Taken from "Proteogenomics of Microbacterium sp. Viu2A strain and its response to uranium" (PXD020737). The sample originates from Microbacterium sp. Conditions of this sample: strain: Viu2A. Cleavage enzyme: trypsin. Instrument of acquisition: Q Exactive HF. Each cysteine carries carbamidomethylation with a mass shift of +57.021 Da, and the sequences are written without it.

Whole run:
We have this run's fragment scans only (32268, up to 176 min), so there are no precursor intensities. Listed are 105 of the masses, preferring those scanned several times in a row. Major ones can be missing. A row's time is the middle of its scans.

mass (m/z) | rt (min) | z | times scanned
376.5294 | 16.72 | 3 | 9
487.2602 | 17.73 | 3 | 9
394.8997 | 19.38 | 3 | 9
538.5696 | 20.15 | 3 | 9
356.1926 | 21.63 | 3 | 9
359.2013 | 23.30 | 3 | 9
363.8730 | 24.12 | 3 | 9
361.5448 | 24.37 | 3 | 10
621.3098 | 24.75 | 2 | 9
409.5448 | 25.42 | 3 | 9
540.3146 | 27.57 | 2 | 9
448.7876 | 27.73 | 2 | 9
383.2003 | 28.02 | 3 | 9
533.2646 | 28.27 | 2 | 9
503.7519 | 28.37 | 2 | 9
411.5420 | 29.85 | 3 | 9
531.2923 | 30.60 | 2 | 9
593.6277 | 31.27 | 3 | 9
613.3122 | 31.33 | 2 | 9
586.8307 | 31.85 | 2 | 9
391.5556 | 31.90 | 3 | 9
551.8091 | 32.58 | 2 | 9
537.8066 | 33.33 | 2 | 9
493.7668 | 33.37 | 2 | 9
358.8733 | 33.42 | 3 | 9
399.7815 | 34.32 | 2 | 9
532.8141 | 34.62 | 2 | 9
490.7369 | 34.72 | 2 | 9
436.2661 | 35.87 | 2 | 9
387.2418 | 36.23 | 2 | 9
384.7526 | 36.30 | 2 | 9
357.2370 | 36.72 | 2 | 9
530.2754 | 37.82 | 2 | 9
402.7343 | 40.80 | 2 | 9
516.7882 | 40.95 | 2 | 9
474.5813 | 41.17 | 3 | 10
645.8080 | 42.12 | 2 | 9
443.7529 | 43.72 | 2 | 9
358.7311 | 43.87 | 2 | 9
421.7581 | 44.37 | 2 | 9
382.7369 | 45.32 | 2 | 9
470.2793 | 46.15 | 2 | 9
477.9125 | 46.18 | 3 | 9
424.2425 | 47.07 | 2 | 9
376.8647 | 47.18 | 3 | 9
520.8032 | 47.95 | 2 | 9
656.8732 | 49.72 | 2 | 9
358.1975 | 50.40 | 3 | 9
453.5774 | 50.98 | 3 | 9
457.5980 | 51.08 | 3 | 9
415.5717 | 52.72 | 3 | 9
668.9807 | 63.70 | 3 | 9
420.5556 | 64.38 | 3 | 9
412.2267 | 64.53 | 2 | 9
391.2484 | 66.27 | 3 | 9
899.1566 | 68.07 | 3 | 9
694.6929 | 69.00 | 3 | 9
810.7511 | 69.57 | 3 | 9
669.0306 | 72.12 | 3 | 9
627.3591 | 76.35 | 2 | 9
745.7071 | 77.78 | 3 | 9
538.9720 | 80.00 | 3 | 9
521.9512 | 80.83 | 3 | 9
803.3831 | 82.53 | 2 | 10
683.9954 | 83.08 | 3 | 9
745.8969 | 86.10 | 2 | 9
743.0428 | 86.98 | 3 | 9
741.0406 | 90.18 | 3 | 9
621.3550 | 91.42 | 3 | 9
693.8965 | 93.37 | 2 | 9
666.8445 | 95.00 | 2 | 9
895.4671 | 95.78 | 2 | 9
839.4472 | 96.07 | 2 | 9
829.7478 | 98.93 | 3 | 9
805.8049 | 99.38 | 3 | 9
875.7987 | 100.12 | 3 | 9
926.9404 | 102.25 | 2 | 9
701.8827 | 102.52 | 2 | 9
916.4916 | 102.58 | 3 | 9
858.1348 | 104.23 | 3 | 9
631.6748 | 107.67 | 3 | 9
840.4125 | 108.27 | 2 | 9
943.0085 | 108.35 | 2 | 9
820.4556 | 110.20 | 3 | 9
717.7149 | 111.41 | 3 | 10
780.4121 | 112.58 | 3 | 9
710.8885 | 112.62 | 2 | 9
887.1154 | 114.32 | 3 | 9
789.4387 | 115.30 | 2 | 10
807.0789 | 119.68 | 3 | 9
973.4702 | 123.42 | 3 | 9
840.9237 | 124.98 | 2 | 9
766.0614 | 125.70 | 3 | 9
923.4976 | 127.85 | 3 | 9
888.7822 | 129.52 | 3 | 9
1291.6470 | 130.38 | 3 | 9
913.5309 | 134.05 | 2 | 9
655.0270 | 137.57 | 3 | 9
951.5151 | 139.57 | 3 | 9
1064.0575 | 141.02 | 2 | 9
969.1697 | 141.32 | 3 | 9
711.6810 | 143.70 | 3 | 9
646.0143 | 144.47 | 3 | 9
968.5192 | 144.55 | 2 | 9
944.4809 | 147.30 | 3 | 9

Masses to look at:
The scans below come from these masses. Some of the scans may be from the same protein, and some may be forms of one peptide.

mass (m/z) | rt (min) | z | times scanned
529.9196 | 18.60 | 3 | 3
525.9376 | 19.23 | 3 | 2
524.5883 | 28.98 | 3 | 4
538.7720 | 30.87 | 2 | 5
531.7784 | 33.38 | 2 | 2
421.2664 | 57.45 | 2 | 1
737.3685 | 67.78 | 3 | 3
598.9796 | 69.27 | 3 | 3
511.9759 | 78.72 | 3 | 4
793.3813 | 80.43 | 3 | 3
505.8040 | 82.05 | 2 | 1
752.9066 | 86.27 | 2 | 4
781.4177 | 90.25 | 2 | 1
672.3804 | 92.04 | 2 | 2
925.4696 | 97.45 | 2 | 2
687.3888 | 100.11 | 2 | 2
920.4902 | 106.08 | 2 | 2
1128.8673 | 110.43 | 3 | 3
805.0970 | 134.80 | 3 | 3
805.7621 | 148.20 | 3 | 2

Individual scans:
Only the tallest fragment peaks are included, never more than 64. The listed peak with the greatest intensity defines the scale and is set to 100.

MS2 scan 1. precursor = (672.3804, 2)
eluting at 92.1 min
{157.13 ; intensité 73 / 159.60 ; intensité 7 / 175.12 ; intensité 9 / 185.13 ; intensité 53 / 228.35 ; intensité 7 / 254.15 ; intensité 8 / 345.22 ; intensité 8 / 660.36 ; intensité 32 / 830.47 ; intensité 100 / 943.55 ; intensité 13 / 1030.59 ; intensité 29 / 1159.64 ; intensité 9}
Putative IDs:
  ALESLGISLDAVR (very strong)
Interpreted peaks:
{157.13 ; intensité 73 a_2 / 159.60 ; intensité 7 ? / 175.12 ; intensité 9 y_1 / 185.13 ; intensité 53 b_2 / 228.35 ; intensité 7 ? / 254.15 ; intensité 8 ? / 345.22 ; intensité 8 y_3 / 660.36 ; intensité 32 y_6 / 830.47 ; intensité 100 y_8 / 943.55 ; intensité 13 y_9 / 1030.59 ; intensité 29 y_10 / 1159.64 ; intensité 9 ?}

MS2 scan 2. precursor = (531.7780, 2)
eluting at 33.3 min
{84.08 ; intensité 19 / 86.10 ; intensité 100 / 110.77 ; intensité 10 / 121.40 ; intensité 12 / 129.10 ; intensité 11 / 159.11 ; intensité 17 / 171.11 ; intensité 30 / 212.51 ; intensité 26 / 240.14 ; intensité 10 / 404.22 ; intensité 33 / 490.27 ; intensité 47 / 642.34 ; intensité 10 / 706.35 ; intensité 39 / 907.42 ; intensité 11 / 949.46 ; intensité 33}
Putative IDs:
  IGSVSEPM[Oxidation]VK (strong)
Interpreted peaks:
{84.08 ; intensité 19 Imm-K-NH3 / 86.10 ; intensité 100 Imm-L/I / 110.77 ; intensité 10 ? / 121.40 ; intensité 12 ? / 129.10 ; intensité 11 y_1-H2O / 159.11 ; intensité 17 ? / 171.11 ; intensité 30 b_2 / 212.51 ; intensité 26 ? / 240.14 ; intensité 10 b_3-H2O / 404.22 ; intensité 33 ? / 490.27 ; intensité 47 y_4 / 642.34 ; intensité 10 ? / 706.35 ; intensité 39 y_6 / 907.42 ; intensité 11 ? / 949.46 ; intensité 33 y_9}

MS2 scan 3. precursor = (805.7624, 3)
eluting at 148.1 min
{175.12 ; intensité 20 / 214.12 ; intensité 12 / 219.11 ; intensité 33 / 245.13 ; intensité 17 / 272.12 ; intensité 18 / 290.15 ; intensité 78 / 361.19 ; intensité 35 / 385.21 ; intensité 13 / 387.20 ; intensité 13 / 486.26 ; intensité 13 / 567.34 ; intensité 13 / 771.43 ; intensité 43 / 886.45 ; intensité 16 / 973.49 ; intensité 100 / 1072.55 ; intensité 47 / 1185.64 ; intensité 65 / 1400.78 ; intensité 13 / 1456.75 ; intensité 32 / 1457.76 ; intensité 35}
Putative IDs:
  AAFAAELATLGDVLVSDGFGVVHR (strong)
Interpreted peaks:
{175.12 ; intensité 20 y_1 / 214.12 ; intensité 12 ? / 219.11 ; intensité 33 internal AF / 245.13 ; intensité 17 ? / 272.12 ; intensité 18 internal AAE / 290.15 ; intensité 78 b_3 / 361.19 ; intensité 35 b_4 / 385.21 ; intensité 13 internal AAEL / 387.20 ; intensité 13 ? / 486.26 ; intensité 13 ? / 567.34 ; intensité 13 y_5 / 771.43 ; intensité 43 y_7 / 886.45 ; intensité 16 y_8 / 973.49 ; intensité 100 y_9 / 1072.55 ; intensité 47 y_10 / 1185.64 ; intensité 65 y_11 / 1400.78 ; intensité 13 ? / 1456.75 ; intensité 32 y_14 / 1457.76 ; intensité 35 y_14 iso1}

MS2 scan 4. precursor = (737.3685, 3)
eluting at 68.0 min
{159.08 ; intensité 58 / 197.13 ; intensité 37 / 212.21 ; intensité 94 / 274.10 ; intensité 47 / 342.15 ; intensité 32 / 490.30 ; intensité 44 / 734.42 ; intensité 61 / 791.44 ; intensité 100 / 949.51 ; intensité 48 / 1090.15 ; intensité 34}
Putative IDs:
  SADTTELKTAENGTGPFTLTR (strong)
Interpreted peaks:
{159.08 ; intensité 58 b_2 / 197.13 ; intensité 37 ? / 212.21 ; intensité 94 ? / 274.10 ; intensité 47 b_3 / 342.15 ; intensité 32 ? / 490.30 ; intensité 44 y_4 / 734.42 ; intensité 61 y_6 / 791.44 ; intensité 100 y_7 / 949.51 ; intensité 48 y_9 / 1090.15 ; intensité 34 ?}

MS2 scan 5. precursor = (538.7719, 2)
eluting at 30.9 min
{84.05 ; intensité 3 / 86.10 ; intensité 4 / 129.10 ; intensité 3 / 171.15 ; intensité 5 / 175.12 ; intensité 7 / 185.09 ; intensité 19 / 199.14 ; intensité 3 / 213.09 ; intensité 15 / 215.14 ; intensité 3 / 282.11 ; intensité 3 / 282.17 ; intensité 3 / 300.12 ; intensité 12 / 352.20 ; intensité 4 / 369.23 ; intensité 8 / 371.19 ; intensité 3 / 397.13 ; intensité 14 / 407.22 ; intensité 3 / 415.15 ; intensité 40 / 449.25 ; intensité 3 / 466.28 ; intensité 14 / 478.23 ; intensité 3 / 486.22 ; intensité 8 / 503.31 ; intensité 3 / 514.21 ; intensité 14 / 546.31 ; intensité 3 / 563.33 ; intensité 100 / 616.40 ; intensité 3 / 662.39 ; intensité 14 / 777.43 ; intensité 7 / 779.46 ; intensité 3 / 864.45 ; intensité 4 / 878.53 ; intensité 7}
Putative IDs:
  DPSDVPPPPR (very strong)
Interpreted peaks:
{84.05 ; intensité 3 ? / 86.10 ; intensité 4 ? / 129.10 ; intensité 3 ? / 171.15 ; intensité 5 ? / 175.12 ; intensité 7 y_1 / 185.09 ; intensité 19 a_2 / 199.14 ; intensité 3 ? / 213.09 ; intensité 15 b_2 / 215.14 ; intensité 3 ? / 282.11 ; intensité 3 b_3-H2O / 282.17 ; intensité 3 y_5++ / 300.12 ; intensité 12 b_3 / 352.20 ; intensité 4 y_3-NH3 / 369.23 ; intensité 8 y_3 / 371.19 ; intensité 3 ? / 397.13 ; intensité 14 b_4-H2O / 407.22 ; intensité 3 ? / 415.15 ; intensité 40 b_4 / 449.25 ; intensité 3 y_4-NH3 / 466.28 ; intensité 14 y_4 / 478.23 ; intensité 3 ? / 486.22 ; intensité 8 a_5 / 503.31 ; intensité 3 ? / 514.21 ; intensité 14 b_5 / 546.31 ; intensité 3 y_5-NH3 / 563.33 ; intensité 100 y_5 / 616.40 ; intensité 3 ? / 662.39 ; intensité 14 y_6 / 777.43 ; intensité 7 y_7 / 779.46 ; intensité 3 ? / 864.45 ; intensité 4 y_8 / 878.53 ; intensité 7 ?}

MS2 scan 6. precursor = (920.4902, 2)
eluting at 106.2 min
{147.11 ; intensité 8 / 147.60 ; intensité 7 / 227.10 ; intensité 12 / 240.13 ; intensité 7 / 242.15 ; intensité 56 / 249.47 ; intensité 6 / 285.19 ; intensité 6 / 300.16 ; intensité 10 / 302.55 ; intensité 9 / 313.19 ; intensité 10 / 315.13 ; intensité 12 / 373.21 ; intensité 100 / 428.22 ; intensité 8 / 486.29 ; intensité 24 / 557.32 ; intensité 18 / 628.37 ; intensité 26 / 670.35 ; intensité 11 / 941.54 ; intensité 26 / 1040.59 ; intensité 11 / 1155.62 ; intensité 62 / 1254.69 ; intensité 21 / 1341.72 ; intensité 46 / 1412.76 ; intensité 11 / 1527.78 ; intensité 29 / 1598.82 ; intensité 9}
Putative IDs:
  GAIADASVDVAELAALPEK (very strong)
Interpreted peaks:
{147.11 ; intensité 8 y_1 / 147.60 ; intensité 7 ? / 227.10 ; intensité 12 internal PE / 240.13 ; intensité 7 ? / 242.15 ; intensité 56 b_3 / 249.47 ; intensité 6 ? / 285.19 ; intensité 6 a_4 / 300.16 ; intensité 10 internal IAD / 302.55 ; intensité 9 ? / 313.19 ; intensité 10 b_4 / 315.13 ; intensité 12 ? / 373.21 ; intensité 100 y_3 / 428.22 ; intensité 8 b_5 / 486.29 ; intensité 24 y_4 / 557.32 ; intensité 18 y_5 / 628.37 ; intensité 26 y_6 / 670.35 ; intensité 11 ? / 941.54 ; intensité 26 y_9 / 1040.59 ; intensité 11 y_10 / 1155.62 ; intensité 62 y_11 / 1254.69 ; intensité 21 y_12 / 1341.72 ; intensité 46 y_13 / 1412.76 ; intensité 11 y_14 / 1527.78 ; intensité 29 y_15 / 1598.82 ; intensité 9 y_16}

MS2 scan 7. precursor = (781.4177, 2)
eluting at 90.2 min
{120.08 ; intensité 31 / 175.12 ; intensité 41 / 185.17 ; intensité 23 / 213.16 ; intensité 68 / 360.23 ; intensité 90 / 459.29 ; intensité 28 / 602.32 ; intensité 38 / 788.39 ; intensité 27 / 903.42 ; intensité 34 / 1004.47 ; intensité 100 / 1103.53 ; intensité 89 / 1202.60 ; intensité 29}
Putative IDs:
  VLFVVTDADIGGAER (very strong)
Interpreted peaks:
{120.08 ; intensité 31 Imm-F / 175.12 ; intensité 41 y_1 / 185.17 ; intensité 23 a_2 / 213.16 ; intensité 68 b_2 / 360.23 ; intensité 90 b_3 / 459.29 ; intensité 28 b_4 / 602.32 ; intensité 38 y_6 / 788.39 ; intensité 27 y_8 / 903.42 ; intensité 34 y_9 / 1004.47 ; intensité 100 y_10 / 1103.53 ; intensité 89 y_11 / 1202.60 ; intensité 29 y_12}

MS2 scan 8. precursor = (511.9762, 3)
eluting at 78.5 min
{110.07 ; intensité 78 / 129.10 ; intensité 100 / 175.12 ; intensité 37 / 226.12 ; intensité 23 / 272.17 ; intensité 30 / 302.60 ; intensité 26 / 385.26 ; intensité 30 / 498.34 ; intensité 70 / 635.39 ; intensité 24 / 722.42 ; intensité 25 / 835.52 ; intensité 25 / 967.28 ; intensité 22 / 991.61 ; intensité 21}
Putative IDs:
  VSDKLGVISHLLPR (very strong)
Interpreted peaks:
{110.07 ; intensité 78 Imm-H / 129.10 ; intensité 100 ? / 175.12 ; intensité 37 y_1 / 226.12 ; intensité 23 ? / 272.17 ; intensité 30 y_2 / 302.60 ; intensité 26 ? / 385.26 ; intensité 30 y_3 / 498.34 ; intensité 70 y_4 / 635.39 ; intensité 24 y_5 / 722.42 ; intensité 25 y_6 / 835.52 ; intensité 25 y_7 / 967.28 ; intensité 22 ? / 991.61 ; intensité 21 y_9}

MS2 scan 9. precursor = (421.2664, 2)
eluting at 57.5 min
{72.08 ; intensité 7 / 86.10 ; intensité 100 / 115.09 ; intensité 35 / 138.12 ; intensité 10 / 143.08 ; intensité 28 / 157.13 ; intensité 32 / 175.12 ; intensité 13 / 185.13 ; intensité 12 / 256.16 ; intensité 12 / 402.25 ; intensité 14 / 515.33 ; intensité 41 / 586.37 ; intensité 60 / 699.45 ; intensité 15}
Putative IDs:
  AALALNIR (very strong)
Interpreted peaks:
{72.08 ; intensité 7 ? / 86.10 ; intensité 100 Imm-L/I / 115.09 ; intensité 35 a_2 / 138.12 ; intensité 10 ? / 143.08 ; intensité 28 b_2 / 157.13 ; intensité 32 internal AL-CO / 175.12 ; intensité 13 y_1 / 185.13 ; intensité 12 internal AL / 256.16 ; intensité 12 b_3 / 402.25 ; intensité 14 y_3 / 515.33 ; intensité 41 y_4 / 586.37 ; intensité 60 y_5 / 699.45 ; intensité 15 y_6}

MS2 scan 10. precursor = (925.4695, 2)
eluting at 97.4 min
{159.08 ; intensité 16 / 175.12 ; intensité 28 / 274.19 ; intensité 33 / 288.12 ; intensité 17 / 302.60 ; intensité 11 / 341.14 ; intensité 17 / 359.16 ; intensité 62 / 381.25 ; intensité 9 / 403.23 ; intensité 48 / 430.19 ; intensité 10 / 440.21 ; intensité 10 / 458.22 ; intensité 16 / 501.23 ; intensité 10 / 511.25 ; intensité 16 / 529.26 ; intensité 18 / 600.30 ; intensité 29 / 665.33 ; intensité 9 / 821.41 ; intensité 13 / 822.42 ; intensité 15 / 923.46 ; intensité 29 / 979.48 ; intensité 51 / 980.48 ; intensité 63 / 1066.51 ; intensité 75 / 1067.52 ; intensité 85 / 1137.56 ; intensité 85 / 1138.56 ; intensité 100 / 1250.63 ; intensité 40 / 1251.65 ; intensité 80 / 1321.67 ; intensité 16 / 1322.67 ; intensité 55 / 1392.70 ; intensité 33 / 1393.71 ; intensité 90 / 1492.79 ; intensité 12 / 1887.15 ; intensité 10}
Putative IDs:
  SAEAVAALASGTGVFDEVR (very strong)
Interpreted peaks:
{159.08 ; intensité 16 b_2 / 175.12 ; intensité 28 y_1 / 274.19 ; intensité 33 y_2 / 288.12 ; intensité 17 b_3 / 302.60 ; intensité 11 ? / 341.14 ; intensité 17 b_4-H2O / 359.16 ; intensité 62 b_4 / 381.25 ; intensité 9 ? / 403.23 ; intensité 48 y_3 / 430.19 ; intensité 10 ? / 440.21 ; intensité 10 b_5-H2O / 458.22 ; intensité 16 b_5 / 501.23 ; intensité 10 y_4-NH3 / 511.25 ; intensité 16 b_6-H2O / 529.26 ; intensité 18 b_6 / 600.30 ; intensité 29 b_7 / 665.33 ; intensité 9 y_5 / 821.41 ; intensité 13 y_7 / 822.42 ; intensité 15 ? / 923.46 ; intensité 29 ? / 979.48 ; intensité 51 y_9 / 980.48 ; intensité 63 y_9 iso1 / 1066.51 ; intensité 75 y_10 / 1067.52 ; intensité 85 y_10 iso1 / 1137.56 ; intensité 85 y_11 / 1138.56 ; intensité 100 y_11 iso1 / 1250.63 ; intensité 40 y_12 / 1251.65 ; intensité 80 ? / 1321.67 ; intensité 16 y_13 / 1322.67 ; intensité 55 ? / 1392.70 ; intensité 33 y_14 / 1393.71 ; intensité 90 ? / 1492.79 ; intensité 12 ? / 1887.15 ; intensité 10 ?}

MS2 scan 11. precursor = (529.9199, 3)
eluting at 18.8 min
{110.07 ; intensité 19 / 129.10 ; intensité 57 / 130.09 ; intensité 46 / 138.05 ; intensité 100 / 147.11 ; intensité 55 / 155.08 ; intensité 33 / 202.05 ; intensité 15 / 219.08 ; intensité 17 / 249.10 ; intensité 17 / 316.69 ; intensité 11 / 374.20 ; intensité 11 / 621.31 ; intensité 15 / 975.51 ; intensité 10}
Putative IDs:
  AM[Oxidation]QHEVEDRLSEK (very strong)
Interpreted peaks:
{110.07 ; intensité 19 Imm-H / 129.10 ; intensité 57 y_1-H2O / 130.09 ; intensité 46 y_1-NH3 / 138.05 ; intensité 100 ? / 147.11 ; intensité 55 y_1 / 155.08 ; intensité 33 b_2-CH4SO / 202.05 ; intensité 15 ? / 219.08 ; intensité 17 b_2 / 249.10 ; intensité 17 ? / 316.69 ; intensité 11 y_5++ / 374.20 ; intensité 11 y_6++ / 621.31 ; intensité 15 y_10++ / 975.51 ; intensité 10 y_8}

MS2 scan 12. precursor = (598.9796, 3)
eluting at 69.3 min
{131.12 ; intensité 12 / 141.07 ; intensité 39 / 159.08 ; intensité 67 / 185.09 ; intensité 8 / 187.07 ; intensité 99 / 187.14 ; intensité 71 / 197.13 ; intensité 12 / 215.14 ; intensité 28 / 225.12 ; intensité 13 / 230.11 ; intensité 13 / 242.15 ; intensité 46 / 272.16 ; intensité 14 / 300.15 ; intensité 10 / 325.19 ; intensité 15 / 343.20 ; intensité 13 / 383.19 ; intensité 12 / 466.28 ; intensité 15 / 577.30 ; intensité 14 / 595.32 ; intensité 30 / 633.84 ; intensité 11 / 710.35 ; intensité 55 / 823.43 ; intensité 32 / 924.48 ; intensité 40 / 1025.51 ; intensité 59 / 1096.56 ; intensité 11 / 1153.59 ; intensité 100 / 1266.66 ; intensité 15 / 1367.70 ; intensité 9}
Putative IDs:
  GELQTIGATTLDEYRK (very strong)
Interpreted peaks:
{131.12 ; intensité 12 ? / 141.07 ; intensité 39 ? / 159.08 ; intensité 67 a_2 / 185.09 ; intensité 8 ? / 187.07 ; intensité 99 b_2 / 187.14 ; intensité 71 internal TI-CO / 197.13 ; intensité 12 internal TI-H2O / 215.14 ; intensité 28 internal TI / 225.12 ; intensité 13 ? / 230.11 ; intensité 13 internal QT / 242.15 ; intensité 46 internal LQ / 272.16 ; intensité 14 a_3 / 300.15 ; intensité 10 b_3 / 325.19 ; intensité 15 internal LQT-H2O / 343.20 ; intensité 13 internal LQT / 383.19 ; intensité 12 ? / 466.28 ; intensité 15 y_3 / 577.30 ; intensité 14 y_10++ / 595.32 ; intensité 30 y_4 / 633.84 ; intensité 11 y_11++ / 710.35 ; intensité 55 y_5 / 823.43 ; intensité 32 y_6 / 924.48 ; intensité 40 y_7 / 1025.51 ; intensité 59 y_8 / 1096.56 ; intensité 11 y_9 / 1153.59 ; intensité 100 y_10 / 1266.66 ; intensité 15 y_11 / 1367.70 ; intensité 9 y_12}

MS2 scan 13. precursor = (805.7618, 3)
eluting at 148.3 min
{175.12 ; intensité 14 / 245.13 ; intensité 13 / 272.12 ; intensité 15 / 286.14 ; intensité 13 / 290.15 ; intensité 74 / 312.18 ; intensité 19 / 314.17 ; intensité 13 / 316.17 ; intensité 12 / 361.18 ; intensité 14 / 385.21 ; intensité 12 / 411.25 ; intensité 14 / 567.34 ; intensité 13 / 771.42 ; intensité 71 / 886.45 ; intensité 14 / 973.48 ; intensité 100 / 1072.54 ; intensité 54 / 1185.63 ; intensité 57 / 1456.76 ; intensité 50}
Same precursor as scan 3 and at about the same time. The peaks in common include that scan's y_1, y_5, y_7, y_8, y_9, y_10, y_11 and y_14.
Putative IDs:
  AAFAAELATLGDVLVSDGFGVVHR (very strong)
Interpreted peaks:
{175.12 ; intensité 14 y_1 / 245.13 ; intensité 13 ? / 272.12 ; intensité 15 internal AAE / 286.14 ; intensité 13 internal LGD / 290.15 ; intensité 74 b_3 / 312.18 ; intensité 19 y_2 / 314.17 ; intensité 13 internal AEL / 316.17 ; intensité 12 ? / 361.18 ; intensité 14 b_4 / 385.21 ; intensité 12 internal AAEL / 411.25 ; intensité 14 y_3 / 567.34 ; intensité 13 y_5 / 771.42 ; intensité 71 y_7 / 886.45 ; intensité 14 y_8 / 973.48 ; intensité 100 y_9 / 1072.54 ; intensité 54 y_10 / 1185.63 ; intensité 57 y_11 / 1456.76 ; intensité 50 y_14}

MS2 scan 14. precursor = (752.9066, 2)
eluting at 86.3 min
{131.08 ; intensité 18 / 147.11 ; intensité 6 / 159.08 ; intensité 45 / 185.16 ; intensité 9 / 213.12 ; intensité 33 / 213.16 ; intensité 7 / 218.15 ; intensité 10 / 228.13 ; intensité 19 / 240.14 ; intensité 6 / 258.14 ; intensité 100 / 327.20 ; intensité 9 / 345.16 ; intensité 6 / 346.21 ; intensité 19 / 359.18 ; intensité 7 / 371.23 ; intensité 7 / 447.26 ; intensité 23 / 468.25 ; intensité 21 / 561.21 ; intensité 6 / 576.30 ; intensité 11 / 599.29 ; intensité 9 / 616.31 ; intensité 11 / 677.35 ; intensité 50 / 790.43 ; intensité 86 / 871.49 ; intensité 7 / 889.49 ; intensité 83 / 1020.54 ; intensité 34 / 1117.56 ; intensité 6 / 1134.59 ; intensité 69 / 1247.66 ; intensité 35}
Putative IDs:
  SAVLNMVITETGAAK (very strong)
Interpreted peaks:
{131.08 ; intensité 18 a_2 / 147.11 ; intensité 6 y_1 / 159.08 ; intensité 45 b_2 / 185.16 ; intensité 9 internal VL-CO / 213.12 ; intensité 33 ? / 213.16 ; intensité 7 internal VL / 218.15 ; intensité 10 y_2 / 228.13 ; intensité 19 internal LN / 240.14 ; intensité 6 b_3-H2O / 258.14 ; intensité 100 b_3 / 327.20 ; intensité 9 internal VLN / 345.16 ; intensité 6 internal NMV / 346.21 ; intensité 19 y_4 / 359.18 ; intensité 7 internal LNM / 371.23 ; intensité 7 b_4 / 447.26 ; intensité 23 y_5 / 468.25 ; intensité 21 b_5-NH3 / 561.21 ; intensité 6 ? / 576.30 ; intensité 11 y_6 / 599.29 ; intensité 9 b_6-NH3 / 616.31 ; intensité 11 b_6 / 677.35 ; intensité 50 y_7 / 790.43 ; intensité 86 y_8 / 871.49 ; intensité 7 y_9-H2O / 889.49 ; intensité 83 y_9 / 1020.54 ; intensité 34 y_10 / 1117.56 ; intensité 6 y_11-NH3 / 1134.59 ; intensité 69 y_11 / 1247.66 ; intensité 35 y_12}

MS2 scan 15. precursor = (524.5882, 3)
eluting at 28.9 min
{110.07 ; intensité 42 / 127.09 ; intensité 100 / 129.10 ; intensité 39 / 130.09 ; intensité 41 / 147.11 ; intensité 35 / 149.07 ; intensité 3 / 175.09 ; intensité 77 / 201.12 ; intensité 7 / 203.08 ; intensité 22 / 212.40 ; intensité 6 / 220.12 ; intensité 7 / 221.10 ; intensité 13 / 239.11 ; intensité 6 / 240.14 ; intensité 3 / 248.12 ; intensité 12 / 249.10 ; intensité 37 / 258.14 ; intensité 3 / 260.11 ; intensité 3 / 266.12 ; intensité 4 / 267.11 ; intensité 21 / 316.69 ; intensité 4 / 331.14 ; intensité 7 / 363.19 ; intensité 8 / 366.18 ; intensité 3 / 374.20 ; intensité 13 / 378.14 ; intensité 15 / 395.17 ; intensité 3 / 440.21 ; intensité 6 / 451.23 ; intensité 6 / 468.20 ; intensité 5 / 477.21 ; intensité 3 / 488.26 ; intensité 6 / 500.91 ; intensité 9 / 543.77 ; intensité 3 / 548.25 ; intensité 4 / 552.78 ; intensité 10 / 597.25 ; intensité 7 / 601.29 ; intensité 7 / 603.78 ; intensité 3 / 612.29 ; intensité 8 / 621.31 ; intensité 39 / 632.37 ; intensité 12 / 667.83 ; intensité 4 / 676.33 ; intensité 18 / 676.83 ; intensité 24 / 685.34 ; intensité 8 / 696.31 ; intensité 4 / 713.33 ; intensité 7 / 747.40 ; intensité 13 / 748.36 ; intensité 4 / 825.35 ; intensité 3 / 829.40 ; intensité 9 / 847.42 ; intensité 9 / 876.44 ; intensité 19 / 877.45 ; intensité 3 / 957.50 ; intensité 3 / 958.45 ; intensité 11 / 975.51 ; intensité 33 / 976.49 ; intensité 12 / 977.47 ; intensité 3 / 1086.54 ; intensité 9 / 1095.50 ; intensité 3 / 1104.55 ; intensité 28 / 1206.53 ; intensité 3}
Relative to scan 11, this peptide measures about 16.00 Da lighter. Recurring here: that scan's y_1, y_5++, y_6++, y_8 and y_10++. Shifted by that mass: that scan's b_2 to 203.08.
Putative IDs:
  AMQHEVEDRLSEK (very strong)
Interpreted peaks:
{110.07 ; intensité 42 Imm-H / 127.09 ; intensité 100 ? / 129.10 ; intensité 39 y_1-H2O / 130.09 ; intensité 41 y_1-NH3 / 147.11 ; intensité 35 y_1 / 149.07 ; intensité 3 ? / 175.09 ; intensité 77 a_2 / 201.12 ; intensité 7 internal LS / 203.08 ; intensité 22 b_2 / 212.40 ; intensité 6 ? / 220.12 ; intensité 7 ? / 221.10 ; intensité 13 ? / 239.11 ; intensité 6 internal HE-CO / 240.14 ; intensité 3 ? / 248.12 ; intensité 12 ? / 249.10 ; intensité 37 internal HE-H2O / 258.14 ; intensité 3 y_2-H2O / 260.11 ; intensité 3 internal MQ / 266.12 ; intensité 4 internal QH / 267.11 ; intensité 21 internal HE / 316.69 ; intensité 4 y_5++ / 331.14 ; intensité 7 b_3 / 363.19 ; intensité 8 y_3 / 366.18 ; intensité 3 ? / 374.20 ; intensité 13 y_6++ / 378.14 ; intensité 15 ? / 395.17 ; intensité 3 internal QHE / 440.21 ; intensité 6 a_4 / 451.23 ; intensité 6 ? / 468.20 ; intensité 5 b_4 / 477.21 ; intensité 3 ? / 488.26 ; intensité 6 y_8++ / 500.91 ; intensité 9 y_12+++ / 543.77 ; intensité 3 y_9-H2O++ / 548.25 ; intensité 4 ? / 552.78 ; intensité 10 y_9++ / 597.25 ; intensité 7 b_5 / 601.29 ; intensité 7 ? / 603.78 ; intensité 3 ? / 612.29 ; intensité 8 ? / 621.31 ; intensité 39 y_10++ / 632.37 ; intensité 12 y_5 / 667.83 ; intensité 4 ? / 676.33 ; intensité 18 y_11-H2O++ / 676.83 ; intensité 24 y_11-NH3++ / 685.34 ; intensité 8 y_11++ / 696.31 ; intensité 4 b_6 / 713.33 ; intensité 7 b_12++ / 747.40 ; intensité 13 y_6 / 748.36 ; intensité 4 ? / 825.35 ; intensité 3 b_7 / 829.40 ; intensité 9 ? / 847.42 ; intensité 9 ? / 876.44 ; intensité 19 y_7 / 877.45 ; intensité 3 ? / 957.50 ; intensité 3 y_8-H2O / 958.45 ; intensité 11 ? / 975.51 ; intensité 33 y_8 / 976.49 ; intensité 12 ? / 977.47 ; intensité 3 ? / 1086.54 ; intensité 9 y_9-H2O / 1095.50 ; intensité 3 ? / 1104.55 ; intensité 28 y_9 / 1206.53 ; intensité 3 ?}

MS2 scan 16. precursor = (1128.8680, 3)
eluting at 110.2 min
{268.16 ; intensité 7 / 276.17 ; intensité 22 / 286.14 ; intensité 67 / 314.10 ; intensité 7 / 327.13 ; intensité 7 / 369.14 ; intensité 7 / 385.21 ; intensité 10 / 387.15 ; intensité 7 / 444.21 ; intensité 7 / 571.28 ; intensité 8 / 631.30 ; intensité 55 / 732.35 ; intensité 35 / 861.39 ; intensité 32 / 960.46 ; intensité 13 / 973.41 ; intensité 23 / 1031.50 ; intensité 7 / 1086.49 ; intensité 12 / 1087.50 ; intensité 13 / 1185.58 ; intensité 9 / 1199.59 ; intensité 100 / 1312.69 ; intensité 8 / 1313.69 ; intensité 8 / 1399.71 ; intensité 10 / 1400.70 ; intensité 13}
Putative IDs:
  DAVVDASADEIVEEQVADESIAPAVETPEETR (strong)
Interpreted peaks:
{268.16 ; intensité 7 internal PAV / 276.17 ; intensité 22 y_2 / 286.14 ; intensité 67 b_3 / 314.10 ; intensité 7 ? / 327.13 ; intensité 7 ? / 369.14 ; intensité 7 internal EEQ-H2O / 385.21 ; intensité 10 b_4 / 387.15 ; intensité 7 internal EEQ / 444.21 ; intensité 7 ? / 571.28 ; intensité 8 b_6 / 631.30 ; intensité 55 y_5 / 732.35 ; intensité 35 y_6 / 861.39 ; intensité 32 y_7 / 960.46 ; intensité 13 y_8 / 973.41 ; intensité 23 b_10 / 1031.50 ; intensité 7 y_9 / 1086.49 ; intensité 12 b_11 / 1087.50 ; intensité 13 b_11 iso1 / 1185.58 ; intensité 9 b_12 / 1199.59 ; intensité 100 y_11 / 1312.69 ; intensité 8 y_12 / 1313.69 ; intensité 8 y_12 iso1 / 1399.71 ; intensité 10 y_13 / 1400.70 ; intensité 13 y_13 iso1}

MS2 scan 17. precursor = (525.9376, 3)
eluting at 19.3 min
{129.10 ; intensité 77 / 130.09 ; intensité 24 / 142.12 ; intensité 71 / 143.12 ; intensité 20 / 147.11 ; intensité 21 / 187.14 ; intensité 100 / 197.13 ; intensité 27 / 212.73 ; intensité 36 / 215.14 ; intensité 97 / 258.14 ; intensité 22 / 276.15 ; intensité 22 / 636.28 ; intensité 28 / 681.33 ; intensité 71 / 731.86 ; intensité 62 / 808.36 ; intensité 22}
Putative IDs:
  ITGTLRNEEASQEK (strong)
Interpreted peaks:
{129.10 ; intensité 77 y_1-H2O / 130.09 ; intensité 24 y_1-NH3 / 142.12 ; intensité 71 ? / 143.12 ; intensité 20 ? / 147.11 ; intensité 21 y_1 / 187.14 ; intensité 100 a_2 / 197.13 ; intensité 27 b_2-H2O / 212.73 ; intensité 36 ? / 215.14 ; intensité 97 b_2 / 258.14 ; intensité 22 y_2-H2O / 276.15 ; intensité 22 y_2 / 636.28 ; intensité 28 ? / 681.33 ; intensité 71 y_12++ / 731.86 ; intensité 62 y_13++ / 808.36 ; intensité 22 ?}

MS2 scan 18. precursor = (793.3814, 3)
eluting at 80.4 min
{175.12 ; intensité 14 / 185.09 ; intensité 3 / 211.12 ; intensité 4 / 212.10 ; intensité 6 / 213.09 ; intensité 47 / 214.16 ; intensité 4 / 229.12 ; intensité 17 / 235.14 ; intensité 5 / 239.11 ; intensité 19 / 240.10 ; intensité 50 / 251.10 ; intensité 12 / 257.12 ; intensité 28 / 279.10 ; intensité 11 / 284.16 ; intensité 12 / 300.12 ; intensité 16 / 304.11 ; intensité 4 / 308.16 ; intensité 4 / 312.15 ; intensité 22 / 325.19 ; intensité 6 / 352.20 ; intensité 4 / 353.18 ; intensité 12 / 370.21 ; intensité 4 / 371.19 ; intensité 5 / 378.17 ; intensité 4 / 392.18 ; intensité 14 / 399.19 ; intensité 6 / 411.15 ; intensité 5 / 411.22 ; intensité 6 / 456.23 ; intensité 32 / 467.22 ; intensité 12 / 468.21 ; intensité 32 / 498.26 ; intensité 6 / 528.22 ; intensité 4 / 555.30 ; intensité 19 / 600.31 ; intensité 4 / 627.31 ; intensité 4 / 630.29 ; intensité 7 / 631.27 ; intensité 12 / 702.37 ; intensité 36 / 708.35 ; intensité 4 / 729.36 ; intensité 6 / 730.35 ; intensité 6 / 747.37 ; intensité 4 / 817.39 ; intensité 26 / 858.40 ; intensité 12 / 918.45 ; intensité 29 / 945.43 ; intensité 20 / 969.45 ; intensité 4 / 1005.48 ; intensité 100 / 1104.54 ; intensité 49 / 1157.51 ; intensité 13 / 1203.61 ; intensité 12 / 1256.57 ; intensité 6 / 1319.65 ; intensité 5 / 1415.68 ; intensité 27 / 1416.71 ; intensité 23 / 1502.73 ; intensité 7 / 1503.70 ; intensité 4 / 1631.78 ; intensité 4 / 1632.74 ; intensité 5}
Putative IDs:
  QQIDYVESPDVVSTDFVGSHR (very strong)
Interpreted peaks:
{175.12 ; intensité 14 y_1 / 185.09 ; intensité 3 internal SP / 211.12 ; intensité 4 ? / 212.10 ; intensité 6 ? / 213.09 ; intensité 47 internal PD / 214.16 ; intensité 4 ? / 229.12 ; intensité 17 internal ID / 235.14 ; intensité 5 ? / 239.11 ; intensité 19 b_2-H2O / 240.10 ; intensité 50 b_2-NH3 / 251.10 ; intensité 12 internal DY-CO / 257.12 ; intensité 28 b_2 / 279.10 ; intensité 11 internal DY / 284.16 ; intensité 12 ? / 300.12 ; intensité 16 internal SPD / 304.11 ; intensité 4 internal STD / 308.16 ; intensité 4 ? / 312.15 ; intensité 22 internal PDV / 325.19 ; intensité 6 ? / 352.20 ; intensité 4 b_3-H2O / 353.18 ; intensité 12 b_3-NH3 / 370.21 ; intensité 4 b_3 / 371.19 ; intensité 5 ? / 378.17 ; intensité 4 internal DYV / 392.18 ; intensité 14 internal IDY / 399.19 ; intensité 6 ? / 411.15 ; intensité 5 ? / 411.22 ; intensité 6 internal PDVV / 456.23 ; intensité 32 y_4 / 467.22 ; intensité 12 b_4-H2O / 468.21 ; intensité 32 b_4-NH3 / 498.26 ; intensité 6 internal PDVVS / 528.22 ; intensité 4 ? / 555.30 ; intensité 19 y_5 / 600.31 ; intensité 4 ? / 627.31 ; intensité 4 ? / 630.29 ; intensité 7 b_5-H2O / 631.27 ; intensité 12 b_5-NH3 / 702.37 ; intensité 36 y_6 / 708.35 ; intensité 4 y_13++ / 729.36 ; intensité 6 b_6-H2O / 730.35 ; intensité 6 b_6-NH3 / 747.37 ; intensité 4 b_6 / 817.39 ; intensité 26 y_7 / 858.40 ; intensité 12 b_7-H2O / 918.45 ; intensité 29 y_8 / 945.43 ; intensité 20 b_8-H2O / 969.45 ; intensité 4 ? / 1005.48 ; intensité 100 y_9 / 1104.54 ; intensité 49 y_10 / 1157.51 ; intensité 13 b_10-H2O / 1203.61 ; intensité 12 y_11 / 1256.57 ; intensité 6 b_11-H2O / 1319.65 ; intensité 5 ? / 1415.68 ; intensité 27 y_13 / 1416.71 ; intensité 23 ? / 1502.73 ; intensité 7 y_14 / 1503.70 ; intensité 4 ? / 1631.78 ; intensité 4 y_15 / 1632.74 ; intensité 5 ?}

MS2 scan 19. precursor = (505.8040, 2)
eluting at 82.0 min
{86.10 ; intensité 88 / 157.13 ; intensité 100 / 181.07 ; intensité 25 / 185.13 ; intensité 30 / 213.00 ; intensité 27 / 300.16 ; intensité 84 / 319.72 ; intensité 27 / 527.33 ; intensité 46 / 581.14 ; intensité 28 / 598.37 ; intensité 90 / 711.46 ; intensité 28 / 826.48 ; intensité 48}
Putative IDs:
  ALDLAAALPR (moderate)
  ALDIAAAIPR (very weak)
Interpreted peaks (best match):
{86.10 ; intensité 88 Imm-L/I / 157.13 ; intensité 100 a_2 / 181.07 ; intensité 25 ? / 185.13 ; intensité 30 b_2 / 213.00 ; intensité 27 ? / 300.16 ; intensité 84 b_3 / 319.72 ; intensité 27 ? / 527.33 ; intensité 46 y_5 / 581.14 ; intensité 28 ? / 598.37 ; intensité 90 y_6 / 711.46 ; intensité 28 y_7 / 826.48 ; intensité 48 y_8}

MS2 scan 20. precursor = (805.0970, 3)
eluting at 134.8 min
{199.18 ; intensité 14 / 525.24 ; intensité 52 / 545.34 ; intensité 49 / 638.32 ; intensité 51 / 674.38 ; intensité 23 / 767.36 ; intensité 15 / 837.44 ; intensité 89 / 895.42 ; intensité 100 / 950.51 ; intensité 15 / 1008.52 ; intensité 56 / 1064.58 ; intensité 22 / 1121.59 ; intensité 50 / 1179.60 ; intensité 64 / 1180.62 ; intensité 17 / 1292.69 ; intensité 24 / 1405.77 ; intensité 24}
Putative IDs:
  HTSGAALEQILIDNIYEGLVTR (very strong)
Interpreted peaks:
{199.18 ; intensité 14 ? / 525.24 ; intensité 52 b_6 / 545.34 ; intensité 49 y_5 / 638.32 ; intensité 51 b_7 / 674.38 ; intensité 23 y_6 / 767.36 ; intensité 15 b_8 / 837.44 ; intensité 89 y_7 / 895.42 ; intensité 100 b_9 / 950.51 ; intensité 15 y_8 / 1008.52 ; intensité 56 b_10 / 1064.58 ; intensité 22 y_9 / 1121.59 ; intensité 50 b_11 / 1179.60 ; intensité 64 y_10 / 1180.62 ; intensité 17 ? / 1292.69 ; intensité 24 y_11 / 1405.77 ; intensité 24 y_12}

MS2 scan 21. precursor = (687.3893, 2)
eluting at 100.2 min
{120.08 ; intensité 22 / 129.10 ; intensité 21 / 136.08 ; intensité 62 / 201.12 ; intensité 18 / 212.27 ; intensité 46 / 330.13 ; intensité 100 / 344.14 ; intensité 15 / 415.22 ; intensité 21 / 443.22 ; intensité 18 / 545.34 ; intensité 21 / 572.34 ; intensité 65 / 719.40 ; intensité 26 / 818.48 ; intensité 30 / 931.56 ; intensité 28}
Putative IDs:
  VDDIIVFPQLSK (strong)
Interpreted peaks:
{120.08 ; intensité 22 Imm-F / 129.10 ; intensité 21 y_1-H2O / 136.08 ; intensité 62 ? / 201.12 ; intensité 18 internal LS / 212.27 ; intensité 46 ? / 330.13 ; intensité 100 b_3 / 344.14 ; intensité 15 internal DDI / 415.22 ; intensité 21 a_4 / 443.22 ; intensité 18 b_4 / 545.34 ; intensité 21 ? / 572.34 ; intensité 65 y_5 / 719.40 ; intensité 26 y_6 / 818.48 ; intensité 30 y_7 / 931.56 ; intensité 28 y_8}

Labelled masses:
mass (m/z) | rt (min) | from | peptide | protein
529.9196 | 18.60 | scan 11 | AM[Oxidation]QHEVEDRLSEK | ATP-dependent Clp protease ATP-binding protein (A0A4Y4BBA9)
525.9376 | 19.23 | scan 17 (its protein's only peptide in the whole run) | ITGTLRNEEASQEK | Sugar ABC transporter ATP-binding protein (A0ACD4B5C2) (rests on one peptide)
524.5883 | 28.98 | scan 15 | AMQHEVEDRLSEK | ATP-dependent Clp protease ATP-binding protein (A0A4Y4BBA9)
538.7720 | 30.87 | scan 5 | DPSDVPPPPR | ABC transporter permease (A0AAJ5VD76)
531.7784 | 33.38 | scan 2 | IGSVSEPM[Oxidation]VK | lepA
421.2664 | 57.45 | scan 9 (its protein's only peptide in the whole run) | AALALNIR | Glycosyltransferase family 2 protein (A0ACD4B2H2) (rests on one peptide)
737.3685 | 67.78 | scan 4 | SADTTELKTAENGTGPFTLTR | ABC transporter substrate-binding protein (A0AAD3ZZX5)
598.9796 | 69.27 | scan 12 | GELQTIGATTLDEYRK | ATP-dependent Clp protease ATP-binding protein (A0A4Y4BBA9)
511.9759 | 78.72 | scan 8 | VSDKLGVISHLLPR | pgk
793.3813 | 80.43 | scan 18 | QQIDYVESPDVVSTDFVGSHR | Glyceraldehyde-3-phosphate dehydrogenase (A0AAD3ZZN4)
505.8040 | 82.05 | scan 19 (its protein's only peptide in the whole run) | ALDLAAALPR (I or L uncertain) | DNA topoisomerase (A0AAJ5V6L3) (rests on one peptide)
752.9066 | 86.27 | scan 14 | SAVLNMVITETGAAK | Glyceraldehyde-3-phosphate dehydrogenase (A0AAD3ZZN4)
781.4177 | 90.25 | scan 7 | VLFVVTDADIGGAER | Glycosyltransferase (A0AAJ5SHE8)
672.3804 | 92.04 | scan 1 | ALESLGISLDAVR | ATP-dependent Clp protease ATP-binding protein (A0A4Y4BBA9)
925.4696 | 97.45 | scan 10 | SAEAVAALASGTGVFDEVR | Dipeptidase (A0ACD4B9U6)
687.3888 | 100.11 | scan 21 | VDDIIVFPQLSK | ATP-dependent Clp protease ATP-binding protein (A0A4Y4BBA9)
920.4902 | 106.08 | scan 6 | GAIADASVDVAELAALPEK | glmS
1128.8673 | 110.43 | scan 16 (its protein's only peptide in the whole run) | DAVVDASADEIVEEQVADESIAPAVETPEETR | Preprotein translocase subunit YajC (A0ACD4BAZ3) (rests on one peptide)
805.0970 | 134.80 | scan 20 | HTSGAALEQILIDNIYEGLVTR | ABC transporter substrate-binding protein (A0AAD3ZZX5)
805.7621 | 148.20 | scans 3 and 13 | AAFAAELATLGDVLVSDGFGVVHR | pgk

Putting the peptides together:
- Scans 1, 11, 12, 15 and 21: 4 peptides of ATP-dependent Clp protease ATP-binding protein (F6W70_02015, A0A4Y4BBA9, Microbacterium maritypicum). These scans cover residues 48-60, 315-330, 713-724 and 776-788 of its 844 residues.
- Scans 3, 8 and 13: 2 peptides of Phosphoglycerate kinase (pgk, A0AAD3X5J6, Microbacterium maritypicum). These scans cover residues 133-156 and 203-216 of its 404 residues.
- Scans 4 and 20: 2 peptides of ABC transporter substrate-binding protein (F6W70_06190, A0AAD3ZZX5, Microbacterium maritypicum). These scans cover residues 60-81 and 183-203 of its 506 residues.
- Scans 14 and 18: 2 peptides of Glyceraldehyde-3-phosphate dehydrogenase (F6W70_04825, A0AAD3ZZN4, Microbacterium maritypicum). These scans cover residues 333-347 and 405-425 of its 482 residues.